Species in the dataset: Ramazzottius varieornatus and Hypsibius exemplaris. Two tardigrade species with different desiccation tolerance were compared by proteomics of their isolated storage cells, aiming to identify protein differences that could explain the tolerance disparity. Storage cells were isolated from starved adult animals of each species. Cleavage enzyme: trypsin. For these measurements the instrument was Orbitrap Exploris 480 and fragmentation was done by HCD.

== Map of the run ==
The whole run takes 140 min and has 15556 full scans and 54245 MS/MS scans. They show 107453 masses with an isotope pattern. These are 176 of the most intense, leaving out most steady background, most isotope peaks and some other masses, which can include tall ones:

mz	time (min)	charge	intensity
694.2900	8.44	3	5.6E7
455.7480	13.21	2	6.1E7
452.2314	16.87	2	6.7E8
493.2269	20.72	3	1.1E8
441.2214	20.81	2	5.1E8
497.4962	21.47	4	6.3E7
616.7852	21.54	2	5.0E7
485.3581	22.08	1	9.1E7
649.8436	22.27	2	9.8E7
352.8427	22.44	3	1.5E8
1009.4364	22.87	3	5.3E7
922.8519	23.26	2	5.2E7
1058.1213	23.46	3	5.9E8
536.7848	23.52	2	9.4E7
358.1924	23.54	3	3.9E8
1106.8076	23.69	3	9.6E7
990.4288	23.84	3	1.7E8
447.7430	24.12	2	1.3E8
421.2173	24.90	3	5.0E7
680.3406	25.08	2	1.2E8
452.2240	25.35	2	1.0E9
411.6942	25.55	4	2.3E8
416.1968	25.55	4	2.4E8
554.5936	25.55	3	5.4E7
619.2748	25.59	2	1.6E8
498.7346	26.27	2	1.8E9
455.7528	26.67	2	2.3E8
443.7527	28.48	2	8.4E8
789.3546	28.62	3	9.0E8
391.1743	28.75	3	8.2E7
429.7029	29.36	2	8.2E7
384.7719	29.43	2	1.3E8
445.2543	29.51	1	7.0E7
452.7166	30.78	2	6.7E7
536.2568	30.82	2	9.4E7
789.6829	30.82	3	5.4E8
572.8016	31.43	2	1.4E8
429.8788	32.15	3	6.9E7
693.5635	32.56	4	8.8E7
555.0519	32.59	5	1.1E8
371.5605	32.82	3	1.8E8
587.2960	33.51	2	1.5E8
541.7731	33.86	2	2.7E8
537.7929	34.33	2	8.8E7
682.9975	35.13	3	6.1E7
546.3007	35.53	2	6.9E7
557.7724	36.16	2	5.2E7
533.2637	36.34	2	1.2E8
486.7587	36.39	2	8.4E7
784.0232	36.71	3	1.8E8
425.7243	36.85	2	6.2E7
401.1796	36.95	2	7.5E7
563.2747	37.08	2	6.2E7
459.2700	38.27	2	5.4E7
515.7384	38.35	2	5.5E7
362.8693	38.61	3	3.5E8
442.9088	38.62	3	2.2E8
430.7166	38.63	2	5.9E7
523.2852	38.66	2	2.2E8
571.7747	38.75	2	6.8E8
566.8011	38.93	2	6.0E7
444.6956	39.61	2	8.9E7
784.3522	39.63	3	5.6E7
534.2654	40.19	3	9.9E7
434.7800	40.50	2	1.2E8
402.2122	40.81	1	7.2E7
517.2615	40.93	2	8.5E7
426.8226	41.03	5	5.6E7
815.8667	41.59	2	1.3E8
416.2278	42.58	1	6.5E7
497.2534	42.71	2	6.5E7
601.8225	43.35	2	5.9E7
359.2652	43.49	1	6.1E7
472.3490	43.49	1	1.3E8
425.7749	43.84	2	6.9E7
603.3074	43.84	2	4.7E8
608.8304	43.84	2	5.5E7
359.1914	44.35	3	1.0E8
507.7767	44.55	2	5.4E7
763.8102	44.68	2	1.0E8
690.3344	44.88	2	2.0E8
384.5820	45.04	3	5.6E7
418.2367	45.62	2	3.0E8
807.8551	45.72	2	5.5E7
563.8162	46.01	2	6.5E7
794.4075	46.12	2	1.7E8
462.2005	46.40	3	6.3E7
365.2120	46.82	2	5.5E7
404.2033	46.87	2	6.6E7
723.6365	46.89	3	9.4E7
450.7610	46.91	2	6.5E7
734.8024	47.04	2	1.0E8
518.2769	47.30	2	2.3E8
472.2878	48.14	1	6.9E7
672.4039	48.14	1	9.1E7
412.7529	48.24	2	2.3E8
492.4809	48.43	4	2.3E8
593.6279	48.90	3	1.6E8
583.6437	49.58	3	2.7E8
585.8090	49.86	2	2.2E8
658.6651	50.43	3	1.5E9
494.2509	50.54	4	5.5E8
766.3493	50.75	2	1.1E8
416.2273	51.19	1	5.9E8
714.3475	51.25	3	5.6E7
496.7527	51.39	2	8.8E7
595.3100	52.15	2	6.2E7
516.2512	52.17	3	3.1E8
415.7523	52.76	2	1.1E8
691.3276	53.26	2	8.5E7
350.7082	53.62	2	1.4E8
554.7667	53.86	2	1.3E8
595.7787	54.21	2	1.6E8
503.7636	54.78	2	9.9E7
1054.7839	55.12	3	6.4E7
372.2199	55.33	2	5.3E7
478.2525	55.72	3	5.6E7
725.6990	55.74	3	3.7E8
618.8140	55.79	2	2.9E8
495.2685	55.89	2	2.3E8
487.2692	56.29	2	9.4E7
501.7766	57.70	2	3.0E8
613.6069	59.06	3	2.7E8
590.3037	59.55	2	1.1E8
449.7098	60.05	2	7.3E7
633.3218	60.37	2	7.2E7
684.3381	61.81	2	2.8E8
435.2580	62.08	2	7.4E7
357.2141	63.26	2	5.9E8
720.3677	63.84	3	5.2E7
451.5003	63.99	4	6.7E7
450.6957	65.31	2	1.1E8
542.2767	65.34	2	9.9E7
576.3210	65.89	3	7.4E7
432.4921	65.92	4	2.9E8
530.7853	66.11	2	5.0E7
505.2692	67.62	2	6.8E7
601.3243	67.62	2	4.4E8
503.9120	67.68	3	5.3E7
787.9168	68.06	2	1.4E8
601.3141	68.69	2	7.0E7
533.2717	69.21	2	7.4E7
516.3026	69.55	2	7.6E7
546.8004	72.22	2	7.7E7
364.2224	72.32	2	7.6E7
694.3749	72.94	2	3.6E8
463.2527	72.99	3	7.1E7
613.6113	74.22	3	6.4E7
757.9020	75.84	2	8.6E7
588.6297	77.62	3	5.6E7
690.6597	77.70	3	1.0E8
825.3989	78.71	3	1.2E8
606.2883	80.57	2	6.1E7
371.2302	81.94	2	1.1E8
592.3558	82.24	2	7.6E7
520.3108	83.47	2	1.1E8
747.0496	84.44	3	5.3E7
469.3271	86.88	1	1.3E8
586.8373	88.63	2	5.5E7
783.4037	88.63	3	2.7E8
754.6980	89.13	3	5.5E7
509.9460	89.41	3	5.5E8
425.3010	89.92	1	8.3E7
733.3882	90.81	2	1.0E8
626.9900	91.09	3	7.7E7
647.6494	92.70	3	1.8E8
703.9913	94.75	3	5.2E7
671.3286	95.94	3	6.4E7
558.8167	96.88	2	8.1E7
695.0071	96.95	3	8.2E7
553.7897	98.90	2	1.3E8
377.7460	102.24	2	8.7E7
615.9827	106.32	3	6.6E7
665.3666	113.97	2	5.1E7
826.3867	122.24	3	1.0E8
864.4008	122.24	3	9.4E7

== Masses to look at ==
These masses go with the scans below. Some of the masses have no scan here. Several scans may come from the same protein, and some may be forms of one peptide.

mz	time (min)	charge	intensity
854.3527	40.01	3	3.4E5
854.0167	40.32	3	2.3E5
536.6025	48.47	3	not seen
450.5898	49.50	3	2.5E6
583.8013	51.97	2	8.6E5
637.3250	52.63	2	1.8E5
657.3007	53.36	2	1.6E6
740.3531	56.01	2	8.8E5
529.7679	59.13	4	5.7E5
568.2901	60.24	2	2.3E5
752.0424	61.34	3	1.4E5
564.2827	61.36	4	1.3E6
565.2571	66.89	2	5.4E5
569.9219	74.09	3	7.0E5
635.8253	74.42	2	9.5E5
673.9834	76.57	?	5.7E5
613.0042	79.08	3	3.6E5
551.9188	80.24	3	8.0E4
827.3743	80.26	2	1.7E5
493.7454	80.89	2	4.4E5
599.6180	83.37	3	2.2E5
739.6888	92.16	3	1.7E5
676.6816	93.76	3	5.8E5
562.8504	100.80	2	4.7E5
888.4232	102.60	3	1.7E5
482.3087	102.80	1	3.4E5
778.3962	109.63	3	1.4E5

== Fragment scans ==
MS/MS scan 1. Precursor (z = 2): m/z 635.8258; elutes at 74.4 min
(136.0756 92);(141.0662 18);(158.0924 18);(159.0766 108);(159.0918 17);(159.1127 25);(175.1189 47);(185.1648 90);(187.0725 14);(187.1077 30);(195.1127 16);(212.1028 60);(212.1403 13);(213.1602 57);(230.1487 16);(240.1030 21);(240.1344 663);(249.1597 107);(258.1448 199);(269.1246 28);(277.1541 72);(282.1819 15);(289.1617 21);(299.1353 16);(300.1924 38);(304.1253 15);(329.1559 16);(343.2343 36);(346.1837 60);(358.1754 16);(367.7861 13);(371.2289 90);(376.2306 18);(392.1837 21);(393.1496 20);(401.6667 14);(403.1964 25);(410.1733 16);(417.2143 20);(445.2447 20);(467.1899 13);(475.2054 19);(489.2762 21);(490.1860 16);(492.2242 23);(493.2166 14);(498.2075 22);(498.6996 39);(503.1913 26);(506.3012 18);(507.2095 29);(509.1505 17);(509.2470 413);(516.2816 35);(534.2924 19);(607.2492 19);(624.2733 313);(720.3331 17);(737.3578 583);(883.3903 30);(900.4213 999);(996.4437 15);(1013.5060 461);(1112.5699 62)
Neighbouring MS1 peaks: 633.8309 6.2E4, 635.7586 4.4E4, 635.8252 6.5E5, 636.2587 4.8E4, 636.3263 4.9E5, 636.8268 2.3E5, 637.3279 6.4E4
Proposed peptides:
1. ASVLYIDYGNR 99%
Matched peaks:
- y7, 900.42
- b3-H2O, 240.13
- y6, 737.36
- y8, 1013.51
- y4, 509.25
- y5, 624.27
- b3, 258.14
- b2, 159.08
- int(LY-CO), 249.16
- imm. Y, 136.08
- int(VL-CO), 185.16
- b4, 371.23
- int(LY), 277.15
- y9, 1112.57
- y3, 346.18
- int(VL), 213.16
- y1, 175.12
- int(SVL), 300.19
- a4, 343.23
- b5-H2O, 516.28
- int(SV), 187.11
- y7-NH3, 883.39
- int(SV-CO), 159.11
- y4-NH3, 492.22
- y2, 289.16
- int(YID), 392.18
- y5-NH3, 607.25
- b5, 534.29
- b2-H2O, 141.07
- y1-NH3, 158.09
- a5, 506.30
- y6-NH3, 720.33
- y3-NH3, 329.16
- a3, 230.15
- y5-NH3^2+, 304.13
- int(SVL-H2O), 282.18

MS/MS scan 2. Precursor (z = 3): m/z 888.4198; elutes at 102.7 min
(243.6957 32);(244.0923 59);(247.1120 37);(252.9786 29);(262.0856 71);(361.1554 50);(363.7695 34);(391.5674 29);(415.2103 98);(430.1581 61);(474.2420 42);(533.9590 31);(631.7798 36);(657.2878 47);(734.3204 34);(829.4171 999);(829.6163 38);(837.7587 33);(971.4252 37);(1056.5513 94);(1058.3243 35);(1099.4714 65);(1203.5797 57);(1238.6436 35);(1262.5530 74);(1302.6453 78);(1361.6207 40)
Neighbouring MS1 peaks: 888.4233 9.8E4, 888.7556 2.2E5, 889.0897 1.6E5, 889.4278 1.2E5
Proposed peptides:
1. NEGEVQWQQYVVM[+15.9949]NIPENNISR 90%
Matched peaks:
- y7, 829.42
- y7^2+, 415.21
- y9, 1056.55
- y11, 1302.65
- b10, 1262.55
- int(M[+15.9949]N), 262.09
- b9, 1099.47
- b4, 430.16
- b2, 244.09
- y10, 1203.58
- int(VM[+15.9949]N), 361.16
- b6, 657.29
- int(VM[+15.9949]NI), 474.24
- b11, 1361.62
- int(VM[+15.9949]), 247.11
- b8, 971.43
- y11-CH4SO, 1238.64

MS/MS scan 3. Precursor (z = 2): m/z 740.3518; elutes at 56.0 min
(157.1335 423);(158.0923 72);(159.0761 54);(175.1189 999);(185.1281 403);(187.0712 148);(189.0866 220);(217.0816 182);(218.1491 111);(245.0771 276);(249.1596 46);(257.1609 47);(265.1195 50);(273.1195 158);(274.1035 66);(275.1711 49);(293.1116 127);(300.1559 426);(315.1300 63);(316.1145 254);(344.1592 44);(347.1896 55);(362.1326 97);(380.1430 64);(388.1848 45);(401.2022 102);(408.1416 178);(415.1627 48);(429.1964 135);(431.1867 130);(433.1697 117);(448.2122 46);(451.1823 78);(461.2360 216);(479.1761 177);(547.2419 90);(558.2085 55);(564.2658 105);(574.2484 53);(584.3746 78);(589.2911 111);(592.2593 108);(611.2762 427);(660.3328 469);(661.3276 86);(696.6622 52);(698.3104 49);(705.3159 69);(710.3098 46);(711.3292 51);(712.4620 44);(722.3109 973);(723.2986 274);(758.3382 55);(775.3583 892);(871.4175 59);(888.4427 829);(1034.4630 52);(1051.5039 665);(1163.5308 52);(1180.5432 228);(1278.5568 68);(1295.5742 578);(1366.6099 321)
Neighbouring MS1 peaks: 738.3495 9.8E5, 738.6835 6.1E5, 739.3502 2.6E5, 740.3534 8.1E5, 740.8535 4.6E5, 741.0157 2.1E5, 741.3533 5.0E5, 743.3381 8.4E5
Proposed peptides:
1. IADEYLDAQNEAK 99%
Matched peaks:
- y7, 775.36
- y8, 888.44
- y9, 1051.50
- y11, 1295.57
- y6, 660.33
- b3, 300.16
- a2, 157.13
- b2, 185.13
- y12, 1366.61
- int(DE), 245.08
- int(ADE), 316.11
- y10, 1180.54
- y4, 461.24
- int(DE-CO), 217.08
- int(DEY), 408.14
- int(ADEY), 479.18
- int(AD), 187.07
- b4, 429.20
- int(EY), 293.11
- y5, 589.29
- y2, 218.15
- b5, 592.26
- a5, 564.27
- a4, 401.20
- y11-NH3, 1278.56
- int(DAQ), 315.13
- y8-NH3, 871.42
- y7-NH3, 758.34
- y3, 347.19
- int(AD-CO), 159.08
- b5-H2O, 574.25
- y9-NH3, 1034.46
- y10-NH3, 1163.53
- int(EY-CO), 265.12
- y7^2+, 388.18

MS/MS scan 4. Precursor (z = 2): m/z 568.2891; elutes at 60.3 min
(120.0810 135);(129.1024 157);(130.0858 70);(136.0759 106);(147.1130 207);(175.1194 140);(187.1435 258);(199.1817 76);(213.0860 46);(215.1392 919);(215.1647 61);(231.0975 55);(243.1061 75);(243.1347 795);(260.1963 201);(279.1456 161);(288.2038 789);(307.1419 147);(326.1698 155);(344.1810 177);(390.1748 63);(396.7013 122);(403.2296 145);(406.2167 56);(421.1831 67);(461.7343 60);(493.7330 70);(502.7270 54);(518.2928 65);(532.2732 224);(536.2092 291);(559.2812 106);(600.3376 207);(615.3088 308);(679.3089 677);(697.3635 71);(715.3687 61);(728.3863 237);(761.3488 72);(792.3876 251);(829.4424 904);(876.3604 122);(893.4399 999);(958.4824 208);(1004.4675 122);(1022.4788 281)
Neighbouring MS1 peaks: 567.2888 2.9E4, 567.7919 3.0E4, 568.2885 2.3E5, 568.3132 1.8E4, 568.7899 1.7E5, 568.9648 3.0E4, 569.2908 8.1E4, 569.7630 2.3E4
Proposed peptides:
1. LETLM[+15.9949]EDLR 99%
Matched peaks:
- y7, 893.44
- a2, 215.14
- y7-CH4SO, 829.44
- b2, 243.13
- y2, 288.20
- y5, 679.31
- y5-CH4SO, 615.31
- y8, 1022.48
- y6, 792.39
- y4, 532.27
- y8-CH4SO, 958.48
- b3, 344.18
- b3-H2O, 326.17
- y3, 403.23
- y1, 175.12
- y8-H2O, 1004.47
- y6^2+, 396.70
- p-H2O^2+, 559.28
- int(ET), 231.10
- int(ET-H2O), 213.09

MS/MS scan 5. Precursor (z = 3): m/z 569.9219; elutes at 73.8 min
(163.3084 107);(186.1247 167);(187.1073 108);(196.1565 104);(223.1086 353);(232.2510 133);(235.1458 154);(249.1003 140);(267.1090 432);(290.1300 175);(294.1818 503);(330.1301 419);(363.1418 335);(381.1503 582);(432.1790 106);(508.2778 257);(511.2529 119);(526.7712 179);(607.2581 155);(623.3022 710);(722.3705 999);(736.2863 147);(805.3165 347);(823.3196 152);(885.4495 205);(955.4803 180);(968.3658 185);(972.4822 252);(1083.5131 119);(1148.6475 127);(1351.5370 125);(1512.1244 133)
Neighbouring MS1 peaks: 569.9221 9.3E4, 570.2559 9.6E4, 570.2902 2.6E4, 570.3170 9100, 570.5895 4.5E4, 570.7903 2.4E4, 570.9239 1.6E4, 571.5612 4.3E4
Proposed peptides:
1. EHNPEESYVDDVFK 99%
Matched peaks:
- y6, 722.37
- y5, 623.30
- b3, 381.15
- y2, 294.18
- b2, 267.11
- int(VDD), 330.13
- b7-H2O, 805.32
- b3-H2O, 363.14
- y4, 508.28
- y8, 972.48
- y7, 885.45
- b8-H2O, 968.37
- b5, 607.26
- b7, 823.32
- b6, 736.29
- b2-H2O, 249.10
- y9-H2O, 1083.51

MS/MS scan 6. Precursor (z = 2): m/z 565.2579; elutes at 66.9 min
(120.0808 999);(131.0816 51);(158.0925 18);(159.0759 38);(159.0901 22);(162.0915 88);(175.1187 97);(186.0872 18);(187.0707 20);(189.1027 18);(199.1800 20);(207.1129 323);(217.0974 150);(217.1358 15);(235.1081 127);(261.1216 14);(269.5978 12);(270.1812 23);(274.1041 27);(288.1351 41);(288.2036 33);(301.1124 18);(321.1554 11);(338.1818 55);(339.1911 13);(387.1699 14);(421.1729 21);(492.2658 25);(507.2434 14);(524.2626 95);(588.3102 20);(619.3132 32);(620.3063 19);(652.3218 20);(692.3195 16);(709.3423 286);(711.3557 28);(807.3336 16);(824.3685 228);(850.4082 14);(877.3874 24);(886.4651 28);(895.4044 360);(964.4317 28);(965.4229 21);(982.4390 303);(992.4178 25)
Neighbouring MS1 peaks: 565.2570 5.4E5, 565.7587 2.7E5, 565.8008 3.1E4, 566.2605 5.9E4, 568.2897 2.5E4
Proposed peptides:
1. FSADGQWYR 99%
Matched peaks:
- imm. F, 120.08
- y7, 895.40
- a2, 207.11
- y8, 982.44
- y5, 709.34
- y6, 824.37
- b2-H2O, 217.10
- b2, 235.11
- y1, 175.12
- y3, 524.26
- y2, 338.18
- int(SA-CO), 131.08
- b3-H2O, 288.14
- int(SA), 159.08
- y8-H2O, 964.43
- int(SAD), 274.10
- imm. W, 159.09
- b4, 421.17
- int(AD), 187.07
- y4, 652.32
- y1-NH3, 158.09
- int(DGQ), 301.11
- int(GQ), 186.09
- y5-NH3, 692.32
- y2-NH3, 321.16

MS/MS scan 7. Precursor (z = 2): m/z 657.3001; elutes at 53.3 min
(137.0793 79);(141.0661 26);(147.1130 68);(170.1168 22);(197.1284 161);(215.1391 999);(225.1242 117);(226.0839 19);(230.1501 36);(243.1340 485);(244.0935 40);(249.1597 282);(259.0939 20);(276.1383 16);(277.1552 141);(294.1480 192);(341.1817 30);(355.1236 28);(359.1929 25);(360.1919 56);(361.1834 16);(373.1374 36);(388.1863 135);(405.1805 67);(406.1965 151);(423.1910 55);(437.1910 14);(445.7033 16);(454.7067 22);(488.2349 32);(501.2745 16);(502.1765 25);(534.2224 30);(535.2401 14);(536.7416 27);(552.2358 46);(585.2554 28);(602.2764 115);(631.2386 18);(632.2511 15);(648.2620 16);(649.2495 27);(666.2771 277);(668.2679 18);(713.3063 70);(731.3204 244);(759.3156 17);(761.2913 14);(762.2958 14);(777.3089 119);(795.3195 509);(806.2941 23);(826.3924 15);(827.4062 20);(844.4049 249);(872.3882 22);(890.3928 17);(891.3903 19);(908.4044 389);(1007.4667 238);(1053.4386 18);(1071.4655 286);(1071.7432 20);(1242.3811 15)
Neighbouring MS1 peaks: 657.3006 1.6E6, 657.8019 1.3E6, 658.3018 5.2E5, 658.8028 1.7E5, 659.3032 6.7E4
Proposed peptides:
1. ELYLENEEM[+15.9949]K 99%
Matched peaks:
- a2, 215.14
- y6, 795.32
- b2, 243.13
- y7, 908.40
- y8, 1071.47
- int(LY-CO), 249.16
- y5, 666.28
- y7-CH4SO, 844.40
- y6-CH4SO, 731.32
- y8-CH4SO, 1007.47
- y2, 294.15
- b3, 406.20
- int(LY), 277.16
- b3-H2O, 388.19
- y6-H2O, 777.31
- b2-H2O, 225.12
- y5-CH4SO, 602.28
- y1, 147.11
- y3-H2O, 405.18
- y3, 423.19
- y4, 552.24
- int(EN), 244.09
- int(ENE), 373.14
- y2-CH4SO, 230.15
- y4-CH4SO, 488.23
- y4-H2O, 534.22
- int(ENE-H2O), 355.12
- y5-NH3, 649.25
- int(ENEE), 502.18
- y3-CH4SO, 359.19
- y7^2+, 454.71
- int(EE), 259.09
- int(EN-H2O), 226.08
- y7-H2O 13C, 891.39
- y7-H2O, 890.39
- b4-H2O, 501.27
- y2-H2O, 276.14
- y5-H2O, 648.26
- y7-H2O^2+, 445.70

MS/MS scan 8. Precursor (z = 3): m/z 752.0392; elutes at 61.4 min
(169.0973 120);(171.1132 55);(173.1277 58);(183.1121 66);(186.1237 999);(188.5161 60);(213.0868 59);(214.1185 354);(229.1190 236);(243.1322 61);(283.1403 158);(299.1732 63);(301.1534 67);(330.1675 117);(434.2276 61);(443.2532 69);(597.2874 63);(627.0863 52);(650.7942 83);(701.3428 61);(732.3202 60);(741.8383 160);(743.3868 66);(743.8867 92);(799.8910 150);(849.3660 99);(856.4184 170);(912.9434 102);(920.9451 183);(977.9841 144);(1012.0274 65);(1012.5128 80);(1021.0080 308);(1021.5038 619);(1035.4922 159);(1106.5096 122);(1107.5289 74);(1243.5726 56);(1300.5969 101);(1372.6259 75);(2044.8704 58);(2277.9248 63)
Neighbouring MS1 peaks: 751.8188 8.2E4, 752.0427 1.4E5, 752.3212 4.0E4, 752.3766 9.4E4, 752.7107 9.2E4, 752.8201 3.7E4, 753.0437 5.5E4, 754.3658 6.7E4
Proposed peptides:
1. NVSIELVQAGHASVHDYSAEK 99%
Matched peaks:
- a2, 186.12
- y19^2+ 13C, 1021.50
- b2, 214.12
- y19^2+, 1021.01
- y17^2+, 920.95
- y16^2+, 856.42
- y14-NH3^2+, 741.84
- y9, 1035.49
- b3-H2O, 283.14
- y15^2+, 799.89
- y10, 1106.51
- y3-NH3, 330.17
- y12, 1300.60
- y7, 849.37
- y12^2+, 650.79
- int(SIEL), 443.25
- b3, 301.15
- int(VQA), 299.17
- y5, 597.29
- int(IE), 243.13
- y4, 434.23
- y11, 1243.57

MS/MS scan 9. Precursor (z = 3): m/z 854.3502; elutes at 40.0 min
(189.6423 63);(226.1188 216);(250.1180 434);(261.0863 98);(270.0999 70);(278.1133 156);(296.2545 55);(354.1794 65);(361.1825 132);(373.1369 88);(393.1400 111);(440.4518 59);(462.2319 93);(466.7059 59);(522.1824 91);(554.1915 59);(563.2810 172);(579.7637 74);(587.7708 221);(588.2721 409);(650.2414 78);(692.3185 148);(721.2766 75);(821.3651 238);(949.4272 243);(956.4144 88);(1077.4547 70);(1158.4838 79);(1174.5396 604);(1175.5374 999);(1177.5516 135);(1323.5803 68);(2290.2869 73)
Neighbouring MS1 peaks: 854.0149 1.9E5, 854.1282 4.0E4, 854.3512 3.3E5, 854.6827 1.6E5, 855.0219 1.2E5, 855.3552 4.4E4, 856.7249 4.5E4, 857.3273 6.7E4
Proposed peptides:
1. NYDEQADSQSTM[+15.9949]PQQEETTGER isolated at M+1 98%
Matched peaks:
- y10 13C, 1175.54
- y10, 1174.54
- a2, 250.12
- y10^2+ 13C, 588.27
- y8, 949.43
- y7, 821.37
- y10^2+, 587.77
- int(PQ), 226.12
- y5, 563.28
- b2, 278.11
- y6, 692.32
- y3, 361.18
- b3, 393.14
- b2-NH3, 261.09
- y4, 462.23
- b4, 522.18
- int(DEQ), 373.14
- b5, 650.24
- b6, 721.28
- int(PQQ), 354.18
- y8-NH3^2+, 466.71

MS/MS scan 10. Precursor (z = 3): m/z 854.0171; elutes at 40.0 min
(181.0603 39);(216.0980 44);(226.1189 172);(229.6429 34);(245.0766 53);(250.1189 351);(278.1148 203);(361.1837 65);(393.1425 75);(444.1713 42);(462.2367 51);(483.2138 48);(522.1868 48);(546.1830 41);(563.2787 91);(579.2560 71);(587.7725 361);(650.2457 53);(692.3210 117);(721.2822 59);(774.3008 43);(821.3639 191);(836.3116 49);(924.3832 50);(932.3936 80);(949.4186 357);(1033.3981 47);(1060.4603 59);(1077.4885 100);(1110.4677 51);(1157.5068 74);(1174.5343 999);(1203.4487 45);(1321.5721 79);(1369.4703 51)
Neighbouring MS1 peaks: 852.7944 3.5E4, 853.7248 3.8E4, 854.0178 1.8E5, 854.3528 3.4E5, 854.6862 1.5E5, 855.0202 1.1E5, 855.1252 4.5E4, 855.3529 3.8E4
Proposed peptides:
1. NYDEQADSQSTM[+15.9949]PQQEETTGER 99%
Matched peaks:
- y10, 1174.53
- y10^2+, 587.77
- y8, 949.42
- a2, 250.12
- b2, 278.11
- y7, 821.36
- int(PQ), 226.12
- y6, 692.32
- y9, 1077.49
- y5, 563.28
- y8-NH3, 932.39
- y11, 1321.57
- b3, 393.14
- y10-NH3, 1157.51
- y10-NH3^2+, 579.26
- y3, 361.18
- y9-NH3, 1060.46
- b6, 721.28
- b5, 650.25
- int(DE), 245.08
- b12-NH3, 1369.47
- y4, 462.24
- b7, 836.31
- b4, 522.19
- b9-H2O, 1033.40
- int(SQ), 216.10
- int(DEQA), 444.17

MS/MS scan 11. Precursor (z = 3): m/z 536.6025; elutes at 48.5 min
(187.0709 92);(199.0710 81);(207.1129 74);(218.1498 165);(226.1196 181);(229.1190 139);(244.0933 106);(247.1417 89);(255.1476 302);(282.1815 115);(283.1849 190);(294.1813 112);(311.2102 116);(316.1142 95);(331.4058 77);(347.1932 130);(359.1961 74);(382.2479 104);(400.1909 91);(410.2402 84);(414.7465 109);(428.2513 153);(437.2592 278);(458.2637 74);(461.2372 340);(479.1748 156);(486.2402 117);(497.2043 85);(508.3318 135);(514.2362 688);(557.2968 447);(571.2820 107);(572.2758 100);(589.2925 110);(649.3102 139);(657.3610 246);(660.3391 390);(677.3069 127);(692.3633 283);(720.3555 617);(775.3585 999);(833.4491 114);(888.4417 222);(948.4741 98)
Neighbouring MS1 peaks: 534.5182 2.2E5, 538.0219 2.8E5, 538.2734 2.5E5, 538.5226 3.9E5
Relative to scan 3, this peptide measures about 128.10 Da heavier. Recurring here: scan 3's y2, y3, y4, y5, y6, y7 and y8. Moved by the same mass: scan 3's b3 to 428.25 (b4 here), b4 to 557.30 (b5 here), b5 to 720.36 (b6 here).
Proposed peptides:
1. KIADEYLDAQNEAK 99%
Matched peaks:
- y7, 775.36
- b6, 720.36
- b5, 557.30
- y6, 660.34
- y4, 461.24
- a6, 692.36
- y8, 888.44
- y2, 218.15
- int(ADEY), 479.17
- b4, 428.25
- int(LD), 229.12
- y3, 347.19
- b7, 833.45
- y5, 589.29
- y5-H2O, 571.28
- int(NE), 244.09
- y5-NH3, 572.28
- b8, 948.47
- int(ADE), 316.11
- int(AD), 187.07
- b4-H2O, 410.24

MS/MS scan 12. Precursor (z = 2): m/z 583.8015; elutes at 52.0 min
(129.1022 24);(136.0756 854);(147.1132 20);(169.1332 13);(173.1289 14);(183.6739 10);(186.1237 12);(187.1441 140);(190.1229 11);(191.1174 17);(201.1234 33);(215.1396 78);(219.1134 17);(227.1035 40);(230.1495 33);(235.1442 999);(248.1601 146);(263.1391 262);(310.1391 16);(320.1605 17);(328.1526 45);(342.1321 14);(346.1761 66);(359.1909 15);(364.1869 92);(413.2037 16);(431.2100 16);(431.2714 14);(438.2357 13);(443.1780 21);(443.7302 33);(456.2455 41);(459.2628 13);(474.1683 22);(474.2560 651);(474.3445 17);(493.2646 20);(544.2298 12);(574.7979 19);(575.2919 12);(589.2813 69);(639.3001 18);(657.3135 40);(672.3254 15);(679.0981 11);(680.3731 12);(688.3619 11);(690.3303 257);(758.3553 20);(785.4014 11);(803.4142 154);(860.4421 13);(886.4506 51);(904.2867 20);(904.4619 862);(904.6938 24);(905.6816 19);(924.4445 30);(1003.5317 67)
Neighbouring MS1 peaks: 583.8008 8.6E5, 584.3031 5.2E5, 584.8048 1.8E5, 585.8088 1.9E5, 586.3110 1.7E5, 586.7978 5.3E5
Proposed peptides:
1. YVTLTDPETK 99%
Matched peaks:
- a2, 235.14
- y8, 904.46
- imm. Y, 136.08
- y4, 474.26
- b2, 263.14
- y6, 690.33
- y7, 803.41
- y2, 248.16
- int(TL-CO), 187.14
- b3, 364.19
- int(TL), 215.14
- y5, 589.28
- y9, 1003.53
- b3-H2O, 346.18
- y8-H2O, 886.45
- int(PET), 328.15
- y4-H2O, 456.25
- int(PE), 227.10
- y2-H2O, 230.15
- int(VT), 201.12
- y8-H2O^2+, 443.73
- y1-H2O, 129.10
- int(TDPE), 443.18
- y1, 147.11
- y9-H2O^2+, 493.26
- p-H2O^2+, 574.80
- int(PET-H2O), 310.14
- y6-H2O, 672.33
- y3-H2O, 359.19
- int(DPE), 342.13
- int(VT-CO), 173.13
- b4-H2O, 459.26
- p-NH3^2+, 575.29
- y7-H2O, 785.40

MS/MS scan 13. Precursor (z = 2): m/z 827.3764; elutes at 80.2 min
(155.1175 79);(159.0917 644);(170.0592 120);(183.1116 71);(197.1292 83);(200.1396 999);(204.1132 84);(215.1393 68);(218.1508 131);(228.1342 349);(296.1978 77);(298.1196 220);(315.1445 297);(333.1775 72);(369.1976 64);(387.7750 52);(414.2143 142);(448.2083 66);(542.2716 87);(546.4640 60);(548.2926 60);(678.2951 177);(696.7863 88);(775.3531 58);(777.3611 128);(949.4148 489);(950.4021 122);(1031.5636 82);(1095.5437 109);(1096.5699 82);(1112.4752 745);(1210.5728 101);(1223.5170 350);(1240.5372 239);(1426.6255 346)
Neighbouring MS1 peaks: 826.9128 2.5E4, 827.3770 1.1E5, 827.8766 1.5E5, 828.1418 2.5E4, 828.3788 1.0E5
Proposed peptides:
1. NIWQYGDVTEDDAK 99%
Matched peaks:
- a2, 200.14
- y10, 1112.48
- imm. W, 159.09
- y9, 949.41
- y11-NH3, 1223.52
- b2, 228.13
- y12, 1426.63
- int(WQ), 315.14
- y11, 1240.54
- y6, 678.30
- b3, 414.21
- y2, 218.15
- y7, 777.36
- b4, 542.27
- y3, 333.18
- y4, 448.21

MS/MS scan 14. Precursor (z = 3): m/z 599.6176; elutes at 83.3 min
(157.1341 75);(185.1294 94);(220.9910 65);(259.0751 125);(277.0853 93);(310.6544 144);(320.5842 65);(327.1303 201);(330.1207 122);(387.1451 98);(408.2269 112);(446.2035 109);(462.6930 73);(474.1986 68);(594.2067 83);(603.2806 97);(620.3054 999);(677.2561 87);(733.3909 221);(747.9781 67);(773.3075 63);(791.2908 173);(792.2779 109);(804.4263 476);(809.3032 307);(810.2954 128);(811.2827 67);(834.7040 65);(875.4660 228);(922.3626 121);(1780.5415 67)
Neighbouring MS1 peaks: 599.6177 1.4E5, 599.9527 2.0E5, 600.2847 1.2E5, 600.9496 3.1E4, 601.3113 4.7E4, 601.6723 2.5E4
Proposed peptides:
1. EM[+15.9949]TDTTNLAALPDNFK 99%
Matched peaks:
- y5, 620.31
- y7, 804.43
- b7, 809.30
- y8, 875.47
- y6, 733.39
- int(PDN), 327.13
- b7-H2O, 791.29
- y5^2+, 310.65
- b2-H2O, 259.08
- y3, 408.23
- b7-NH3, 792.28
- y5-NH3, 603.28
- int(LA), 185.13
- b2, 277.09
- b6-H2O, 677.26
- b5, 594.21
- int(LA-CO), 157.13
- int(PDNF), 474.20

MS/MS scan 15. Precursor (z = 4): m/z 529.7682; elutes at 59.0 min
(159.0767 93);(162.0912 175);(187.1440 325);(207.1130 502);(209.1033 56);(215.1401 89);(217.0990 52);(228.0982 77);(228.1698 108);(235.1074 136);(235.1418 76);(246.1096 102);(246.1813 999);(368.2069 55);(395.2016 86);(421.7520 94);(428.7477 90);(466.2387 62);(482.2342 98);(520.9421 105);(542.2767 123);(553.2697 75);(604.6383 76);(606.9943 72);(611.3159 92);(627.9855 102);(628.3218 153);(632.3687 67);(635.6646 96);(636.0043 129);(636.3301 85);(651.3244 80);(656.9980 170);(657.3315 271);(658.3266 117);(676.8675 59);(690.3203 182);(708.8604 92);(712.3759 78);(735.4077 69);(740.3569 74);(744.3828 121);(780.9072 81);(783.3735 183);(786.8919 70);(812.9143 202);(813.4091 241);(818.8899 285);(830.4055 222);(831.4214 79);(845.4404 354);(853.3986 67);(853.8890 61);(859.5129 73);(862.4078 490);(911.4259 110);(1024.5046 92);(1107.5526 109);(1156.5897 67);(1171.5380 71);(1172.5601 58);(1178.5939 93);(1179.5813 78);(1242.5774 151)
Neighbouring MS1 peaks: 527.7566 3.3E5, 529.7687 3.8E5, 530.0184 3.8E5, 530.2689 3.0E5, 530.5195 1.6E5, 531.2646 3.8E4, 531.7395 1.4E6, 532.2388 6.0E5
Proposed peptides:
1. FSASVHAM[+15.9949]LGNELRPEDVK 95%
Matched peaks:
- y2, 246.18
- a2, 207.11
- b18^3+, 657.33
- y14^2+ 13C, 813.41
- y14^2+, 812.91
- b8-CH4SO, 783.37
- y18^3+, 657.00
- y17^3+ 13C, 628.32
- b12-H2O, 1242.58
- b2, 235.11
- y14^3+, 542.28
- y13^2+, 744.38
- y2-H2O, 228.17
- int(SAS), 246.11
- y17^3+, 627.99
- y12^2+, 708.86
- y7^2+, 428.75
- int(ASVH), 395.20
- y14-CH4SO^2+, 780.91
- y13-CH4SO^2+, 712.38
- int(SAS-H2O), 228.10
- y10, 1156.59
- b2-H2O, 217.10

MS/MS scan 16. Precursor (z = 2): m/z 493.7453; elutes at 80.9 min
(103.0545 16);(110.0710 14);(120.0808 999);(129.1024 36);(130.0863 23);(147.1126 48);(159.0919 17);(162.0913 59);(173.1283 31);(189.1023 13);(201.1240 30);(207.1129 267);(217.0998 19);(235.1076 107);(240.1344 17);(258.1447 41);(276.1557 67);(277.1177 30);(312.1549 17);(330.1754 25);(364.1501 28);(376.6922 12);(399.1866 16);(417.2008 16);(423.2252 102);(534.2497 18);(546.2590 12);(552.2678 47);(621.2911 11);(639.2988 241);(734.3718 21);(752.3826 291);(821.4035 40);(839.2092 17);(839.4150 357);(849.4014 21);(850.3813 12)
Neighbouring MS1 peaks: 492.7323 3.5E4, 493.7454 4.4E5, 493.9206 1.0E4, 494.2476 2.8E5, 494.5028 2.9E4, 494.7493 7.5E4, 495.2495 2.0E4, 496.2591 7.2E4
Proposed peptides:
1. FSLSEFEK 99%
Matched peaks:
- imm. F, 120.08
- y7, 839.42
- y6, 752.38
- a2, 207.11
- y5, 639.30
- b2, 235.11
- y3, 423.23
- y2, 276.16
- y1, 147.11
- y4, 552.27
- y2-H2O, 258.14
- y7-H2O, 821.40
- y1-H2O, 129.10
- int(SL-CO), 173.13
- int(SL), 201.12
- int(EF), 277.12
- int(SEF), 364.15
- y1-NH3, 130.09
- y6-H2O, 734.37
- b2-H2O, 217.10
- int(SLSE), 417.20
- b5-H2O, 546.26
- y6^2+, 376.69
- y5-H2O, 621.29

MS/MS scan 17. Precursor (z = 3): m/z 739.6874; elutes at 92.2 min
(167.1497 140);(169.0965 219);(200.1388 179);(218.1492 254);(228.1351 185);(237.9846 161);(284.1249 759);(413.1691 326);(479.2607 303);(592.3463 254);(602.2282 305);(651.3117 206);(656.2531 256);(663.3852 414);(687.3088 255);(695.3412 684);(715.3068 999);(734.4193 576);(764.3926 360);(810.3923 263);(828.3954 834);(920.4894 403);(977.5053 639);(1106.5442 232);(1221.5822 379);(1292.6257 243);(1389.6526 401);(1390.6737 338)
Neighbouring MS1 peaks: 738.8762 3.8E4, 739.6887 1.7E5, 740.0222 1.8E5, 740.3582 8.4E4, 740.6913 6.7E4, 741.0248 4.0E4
Proposed peptides:
1. M[+15.9949]GPN[+0.9840]GQILPADEGGEAALNFAK 85%
2. M[+15.9949]GPNGQ[+0.9840]ILPADEGGEAALNFAK 5%
The doubt is over which residue is modified.
Matched peaks, assuming the first:
- b7, 715.31
- b8, 828.40
- int(PAD), 284.12
- y14^2+, 695.34
- y10, 977.51
- y7, 734.42
- y6, 663.39
- y9, 920.49
- y14, 1389.65
- y12, 1221.58
- b8-CH4SO, 764.39
- int(PADE), 413.17
- b6, 602.23
- y4, 479.26
- b8-H2O, 810.39
- y2, 218.15
- y5, 592.35
- y13, 1292.63
- y11, 1106.54
- int(PA), 169.10
- b7-CH4SO, 651.31
- int(LN), 228.14
- y2-H2O, 200.14

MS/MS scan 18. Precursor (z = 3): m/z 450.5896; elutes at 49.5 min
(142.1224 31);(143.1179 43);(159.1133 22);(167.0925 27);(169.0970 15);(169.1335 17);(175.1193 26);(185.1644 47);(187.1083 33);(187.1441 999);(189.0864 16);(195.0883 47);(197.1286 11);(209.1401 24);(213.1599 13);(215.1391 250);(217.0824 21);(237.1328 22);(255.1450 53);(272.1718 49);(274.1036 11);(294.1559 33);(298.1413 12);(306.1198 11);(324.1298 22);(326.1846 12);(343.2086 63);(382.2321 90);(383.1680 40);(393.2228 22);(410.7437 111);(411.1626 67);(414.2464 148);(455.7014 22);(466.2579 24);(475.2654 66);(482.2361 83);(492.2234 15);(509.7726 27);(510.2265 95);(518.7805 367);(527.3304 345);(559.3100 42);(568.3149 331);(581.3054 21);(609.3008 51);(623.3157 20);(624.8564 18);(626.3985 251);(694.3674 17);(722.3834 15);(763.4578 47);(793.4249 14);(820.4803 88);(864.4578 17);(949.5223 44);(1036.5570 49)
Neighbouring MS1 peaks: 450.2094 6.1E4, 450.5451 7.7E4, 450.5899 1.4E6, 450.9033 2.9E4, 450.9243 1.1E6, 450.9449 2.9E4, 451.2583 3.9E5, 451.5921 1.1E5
Proposed peptides:
1. TLVSEGHVLAAPR 99%
Matched peaks:
- a2, 187.14
- y10^2+, 518.78
- y5, 527.33
- y11^2+, 568.31
- y6, 626.40
- b2, 215.14
- y4, 414.25
- y8^2+, 410.74
- y7^2+, 382.23
- y8, 820.48
- int(SEGH), 411.16
- y9^2+, 475.27
- y3, 343.21
- y2-NH3, 255.15
- y10, 1036.56
- y2, 272.17
- int(LV-CO), 185.16
- y7, 763.46
- int(GH), 195.09
- y9, 949.52
- y11-H2O^2+, 559.31
- int(VS), 187.11
- int(GHV), 294.16
- y10-H2O^2+, 509.77
- int(GH-CO), 167.09
- y1, 175.12
- y9-H2O^2+, 466.26
- int(HV-CO), 209.14
- int(HV), 237.13
- int(EGH), 324.13
- int(VS-CO), 159.11
- int(SE), 217.08
- y12^2+, 624.86
- int(SE-CO), 189.09
- int(AP), 169.10
- int(LV), 213.16
- y3-NH3, 326.18
- b2-H2O, 197.13
- int(EGH-H2O), 306.12
- int(SEG), 274.10

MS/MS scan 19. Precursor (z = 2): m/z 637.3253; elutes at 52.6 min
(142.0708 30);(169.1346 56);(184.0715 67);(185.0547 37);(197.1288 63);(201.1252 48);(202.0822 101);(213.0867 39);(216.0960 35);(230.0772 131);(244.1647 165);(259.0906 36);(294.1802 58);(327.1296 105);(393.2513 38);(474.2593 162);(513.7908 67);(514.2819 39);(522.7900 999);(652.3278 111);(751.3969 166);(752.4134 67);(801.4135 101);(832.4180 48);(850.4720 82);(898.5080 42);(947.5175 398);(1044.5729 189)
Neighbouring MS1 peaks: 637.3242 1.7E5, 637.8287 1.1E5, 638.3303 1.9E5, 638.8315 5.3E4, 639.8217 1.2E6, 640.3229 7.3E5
Proposed peptides:
1. NDPPVVGSYTPK 99%
Matched peaks:
- y10^2+, 522.79
- y9, 947.52
- y10, 1044.57
- y7, 751.40
- y2, 244.16
- y9^2+, 474.26
- b2, 230.08
- y6, 652.33
- b3, 327.13
- a2, 202.08
- y8, 850.47
- y10-H2O^2+, 513.79
- int(PV), 197.13
- int(PPV), 294.18
- int(PV-CO), 169.13
- y10-NH3^2+, 514.28
- int(DP), 213.09
- int(PPVV), 393.25

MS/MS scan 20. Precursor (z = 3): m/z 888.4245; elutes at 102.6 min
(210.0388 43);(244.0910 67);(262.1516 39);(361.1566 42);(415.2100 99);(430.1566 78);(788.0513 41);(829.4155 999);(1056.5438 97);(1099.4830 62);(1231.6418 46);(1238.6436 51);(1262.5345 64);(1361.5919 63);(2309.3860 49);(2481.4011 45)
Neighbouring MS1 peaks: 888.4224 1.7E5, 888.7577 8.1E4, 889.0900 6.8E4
The same precursor as scan 2 and at about the same time. The peaks in common include scan 2's b2, b4, b9, b10, b11, y7, y7^2+ and y9.
Proposed peptides:
1. NEGEVQWQQYVVM[+15.9949]NIPENNISR 90%
Matched peaks:
- y7, 829.42
- y7^2+, 415.21
- y9, 1056.54
- b4, 430.16
- b2, 244.09
- b10, 1262.53
- b11, 1361.59
- b9, 1099.48
- y11-CH4SO, 1238.64
- int(VM[+15.9949]N), 361.16
- y2, 262.15

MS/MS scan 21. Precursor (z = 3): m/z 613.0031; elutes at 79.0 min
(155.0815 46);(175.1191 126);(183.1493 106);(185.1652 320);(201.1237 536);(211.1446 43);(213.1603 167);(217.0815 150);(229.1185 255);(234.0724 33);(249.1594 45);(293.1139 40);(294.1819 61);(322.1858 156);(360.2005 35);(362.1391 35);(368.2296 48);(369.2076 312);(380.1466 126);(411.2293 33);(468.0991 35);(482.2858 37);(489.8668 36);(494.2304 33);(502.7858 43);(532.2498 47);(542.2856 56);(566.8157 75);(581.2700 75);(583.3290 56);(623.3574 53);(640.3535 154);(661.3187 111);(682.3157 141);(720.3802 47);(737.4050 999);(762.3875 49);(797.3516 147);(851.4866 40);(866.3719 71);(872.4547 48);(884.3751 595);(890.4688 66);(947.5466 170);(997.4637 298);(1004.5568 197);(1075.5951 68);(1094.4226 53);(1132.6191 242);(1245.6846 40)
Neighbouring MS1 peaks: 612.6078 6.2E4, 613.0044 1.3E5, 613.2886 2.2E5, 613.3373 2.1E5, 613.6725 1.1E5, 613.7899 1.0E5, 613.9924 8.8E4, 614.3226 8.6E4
Proposed peptides:
1. VLSEYIGAGPLPGTGLHR 99%
Matched peaks:
- y7, 737.41
- int(LS), 201.12
- a2, 185.17
- y7^2+, 369.21
- y12, 1132.62
- y10, 1004.56
- y9, 947.55
- b2, 213.16
- y6, 640.35
- int(SE), 217.08
- y1, 175.12
- int(SEY), 380.15
- int(PL-CO), 183.15
- y12^2+, 566.82
- y11, 1075.60
- b9, 890.47
- y5, 583.33
- y16^3+, 542.29
- y13^2+, 623.36
- b9-H2O, 872.45
- y7-NH3, 720.38
- int(GP), 155.08
- y10^2+, 502.79
- int(PL), 211.14
- int(EY), 293.11
- y13, 1245.68
- y4, 482.29
- y7-H2O^2+, 360.20
- b4-H2O, 411.23

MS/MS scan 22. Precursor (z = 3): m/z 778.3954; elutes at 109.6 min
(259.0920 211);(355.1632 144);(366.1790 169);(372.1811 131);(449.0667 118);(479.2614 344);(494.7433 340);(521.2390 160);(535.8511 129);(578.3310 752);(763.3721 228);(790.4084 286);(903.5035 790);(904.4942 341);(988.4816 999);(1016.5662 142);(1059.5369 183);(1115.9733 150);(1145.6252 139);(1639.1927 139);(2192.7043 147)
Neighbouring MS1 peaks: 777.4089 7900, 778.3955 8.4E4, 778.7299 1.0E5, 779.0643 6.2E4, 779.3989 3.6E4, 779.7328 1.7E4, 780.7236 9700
Proposed peptides:
1. DHLIVPDILEEAPQEIC[+57.0215]DVK 99%
Matched peaks:
- y8, 988.48
- b8, 903.50
- b5, 578.33
- b4, 479.26
- y8^2+, 494.74
- b7, 790.41
- y6, 763.37
- int(EE), 259.09
- b3, 366.18
- y4, 521.24
- int(PQE), 355.16
- b9, 1016.57
- b10, 1145.63

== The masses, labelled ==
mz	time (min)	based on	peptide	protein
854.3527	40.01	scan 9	NYDEQADSQSTM[+15.9949]PQQEETTGER isolated at M+1	Staphylococcal nuclease domain-containing protein 1 (A0A1D1VD12)
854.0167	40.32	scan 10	NYDEQADSQSTM[+15.9949]PQQEETTGER	Staphylococcal nuclease domain-containing protein 1 (A0A1D1VD12)
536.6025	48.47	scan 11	KIADEYLDAQNEAK	Staphylococcal nuclease domain-containing protein 1 (A0A1D1VD12)
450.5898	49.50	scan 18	TLVSEGHVLAAPR	Staphylococcal nuclease domain-containing protein 1 (A0A1D1VD12)
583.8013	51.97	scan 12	YVTLTDPETK	Staphylococcal nuclease domain-containing protein 1 (A0A1D1VD12)
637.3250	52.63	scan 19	NDPPVVGSYTPK	Staphylococcal nuclease domain-containing protein 1 (A0A1D1VD12)
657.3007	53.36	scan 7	ELYLENEEM[+15.9949]K	Phosphatidylethanolamine-binding protein (A0A1D1W3J2)
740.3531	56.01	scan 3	IADEYLDAQNEAK	Staphylococcal nuclease domain-containing protein 1 (A0A1D1VD12)
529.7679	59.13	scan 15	FSASVHAM[+15.9949]LGNELRPEDVK	Phosphatidylethanolamine-binding protein (A0A1D1W3J2)
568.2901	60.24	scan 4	LETLM[+15.9949]EDLR	Staphylococcal nuclease domain-containing protein 1 (A0A1D1VD12)
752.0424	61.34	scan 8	NVSIELVQAGHASVHDYSAEK	Staphylococcal nuclease domain-containing protein 1 (A0A1D1VD12)
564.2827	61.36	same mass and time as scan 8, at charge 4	NVSIELVQAGHASVHDYSAEK	Staphylococcal nuclease domain-containing protein 1 (A0A1D1VD12)
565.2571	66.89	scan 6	FSADGQWYR	Staphylococcal nuclease domain-containing protein 1 (A0A1D1VD12)
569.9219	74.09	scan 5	EHNPEESYVDDVFK	Staphylococcal nuclease domain-containing protein 1 (A0A1D1VD12)
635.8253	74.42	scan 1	ASVLYIDYGNR	Staphylococcal nuclease domain-containing protein 1 (A0A1D1VD12)
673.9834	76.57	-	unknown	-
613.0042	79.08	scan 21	VLSEYIGAGPLPGTGLHR	Phosphatidylethanolamine-binding protein (A0A1D1W3J2)
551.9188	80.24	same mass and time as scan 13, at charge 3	NIWQYGDVTEDDAK	Staphylococcal nuclease domain-containing protein 1 (A0A1D1VD12)
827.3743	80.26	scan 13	NIWQYGDVTEDDAK	Staphylococcal nuclease domain-containing protein 1 (A0A1D1VD12)
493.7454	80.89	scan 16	FSLSEFEK	Phosphatidylethanolamine-binding protein (A0A1D1W3J2)
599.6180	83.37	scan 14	EM[+15.9949]TDTTNLAALPDNFK	Staphylococcal nuclease domain-containing protein 1 (A0A1D1VD12)
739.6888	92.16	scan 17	M[+15.9949]GPN[+0.9840]GQILPADEGGEAALNFAK (site uncertain)	Staphylococcal nuclease domain-containing protein 1 (A0A1D1VD12)
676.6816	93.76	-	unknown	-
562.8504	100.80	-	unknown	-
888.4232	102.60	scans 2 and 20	NEGEVQWQQYVVM[+15.9949]NIPENNISR	Phosphatidylethanolamine-binding protein (A0A1D1W3J2)
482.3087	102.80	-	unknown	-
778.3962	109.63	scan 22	DHLIVPDILEEAPQEIC[+57.0215]DVK	Phosphatidylethanolamine-binding protein (A0A1D1W3J2)

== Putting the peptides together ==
- Scans 1, 3, 4, 5, 6, 8, 9, 10, 11, 12, 13, 14, 17, 18 and 19: 14 peptides of Staphylococcal nuclease domain-containing protein 1 (RvY_09176-1, A0A1D1VD12). These scans cover residues 561-582, 613-633, 657-678, 707-715, 720-731, 740-748, 760-786, 802-815, 836-845, 851-863, 869-882 and 887-900 of its 907 residues.
- Scans 2, 7, 15, 16, 20, 21 and 22: 6 peptides of Phosphatidylethanolamine-binding protein (RvY_15986-1, A0A1D1W3J2). These scans cover residues 78-116, 146-167, 170-187, 215-222 and 245-254 of its 269 residues.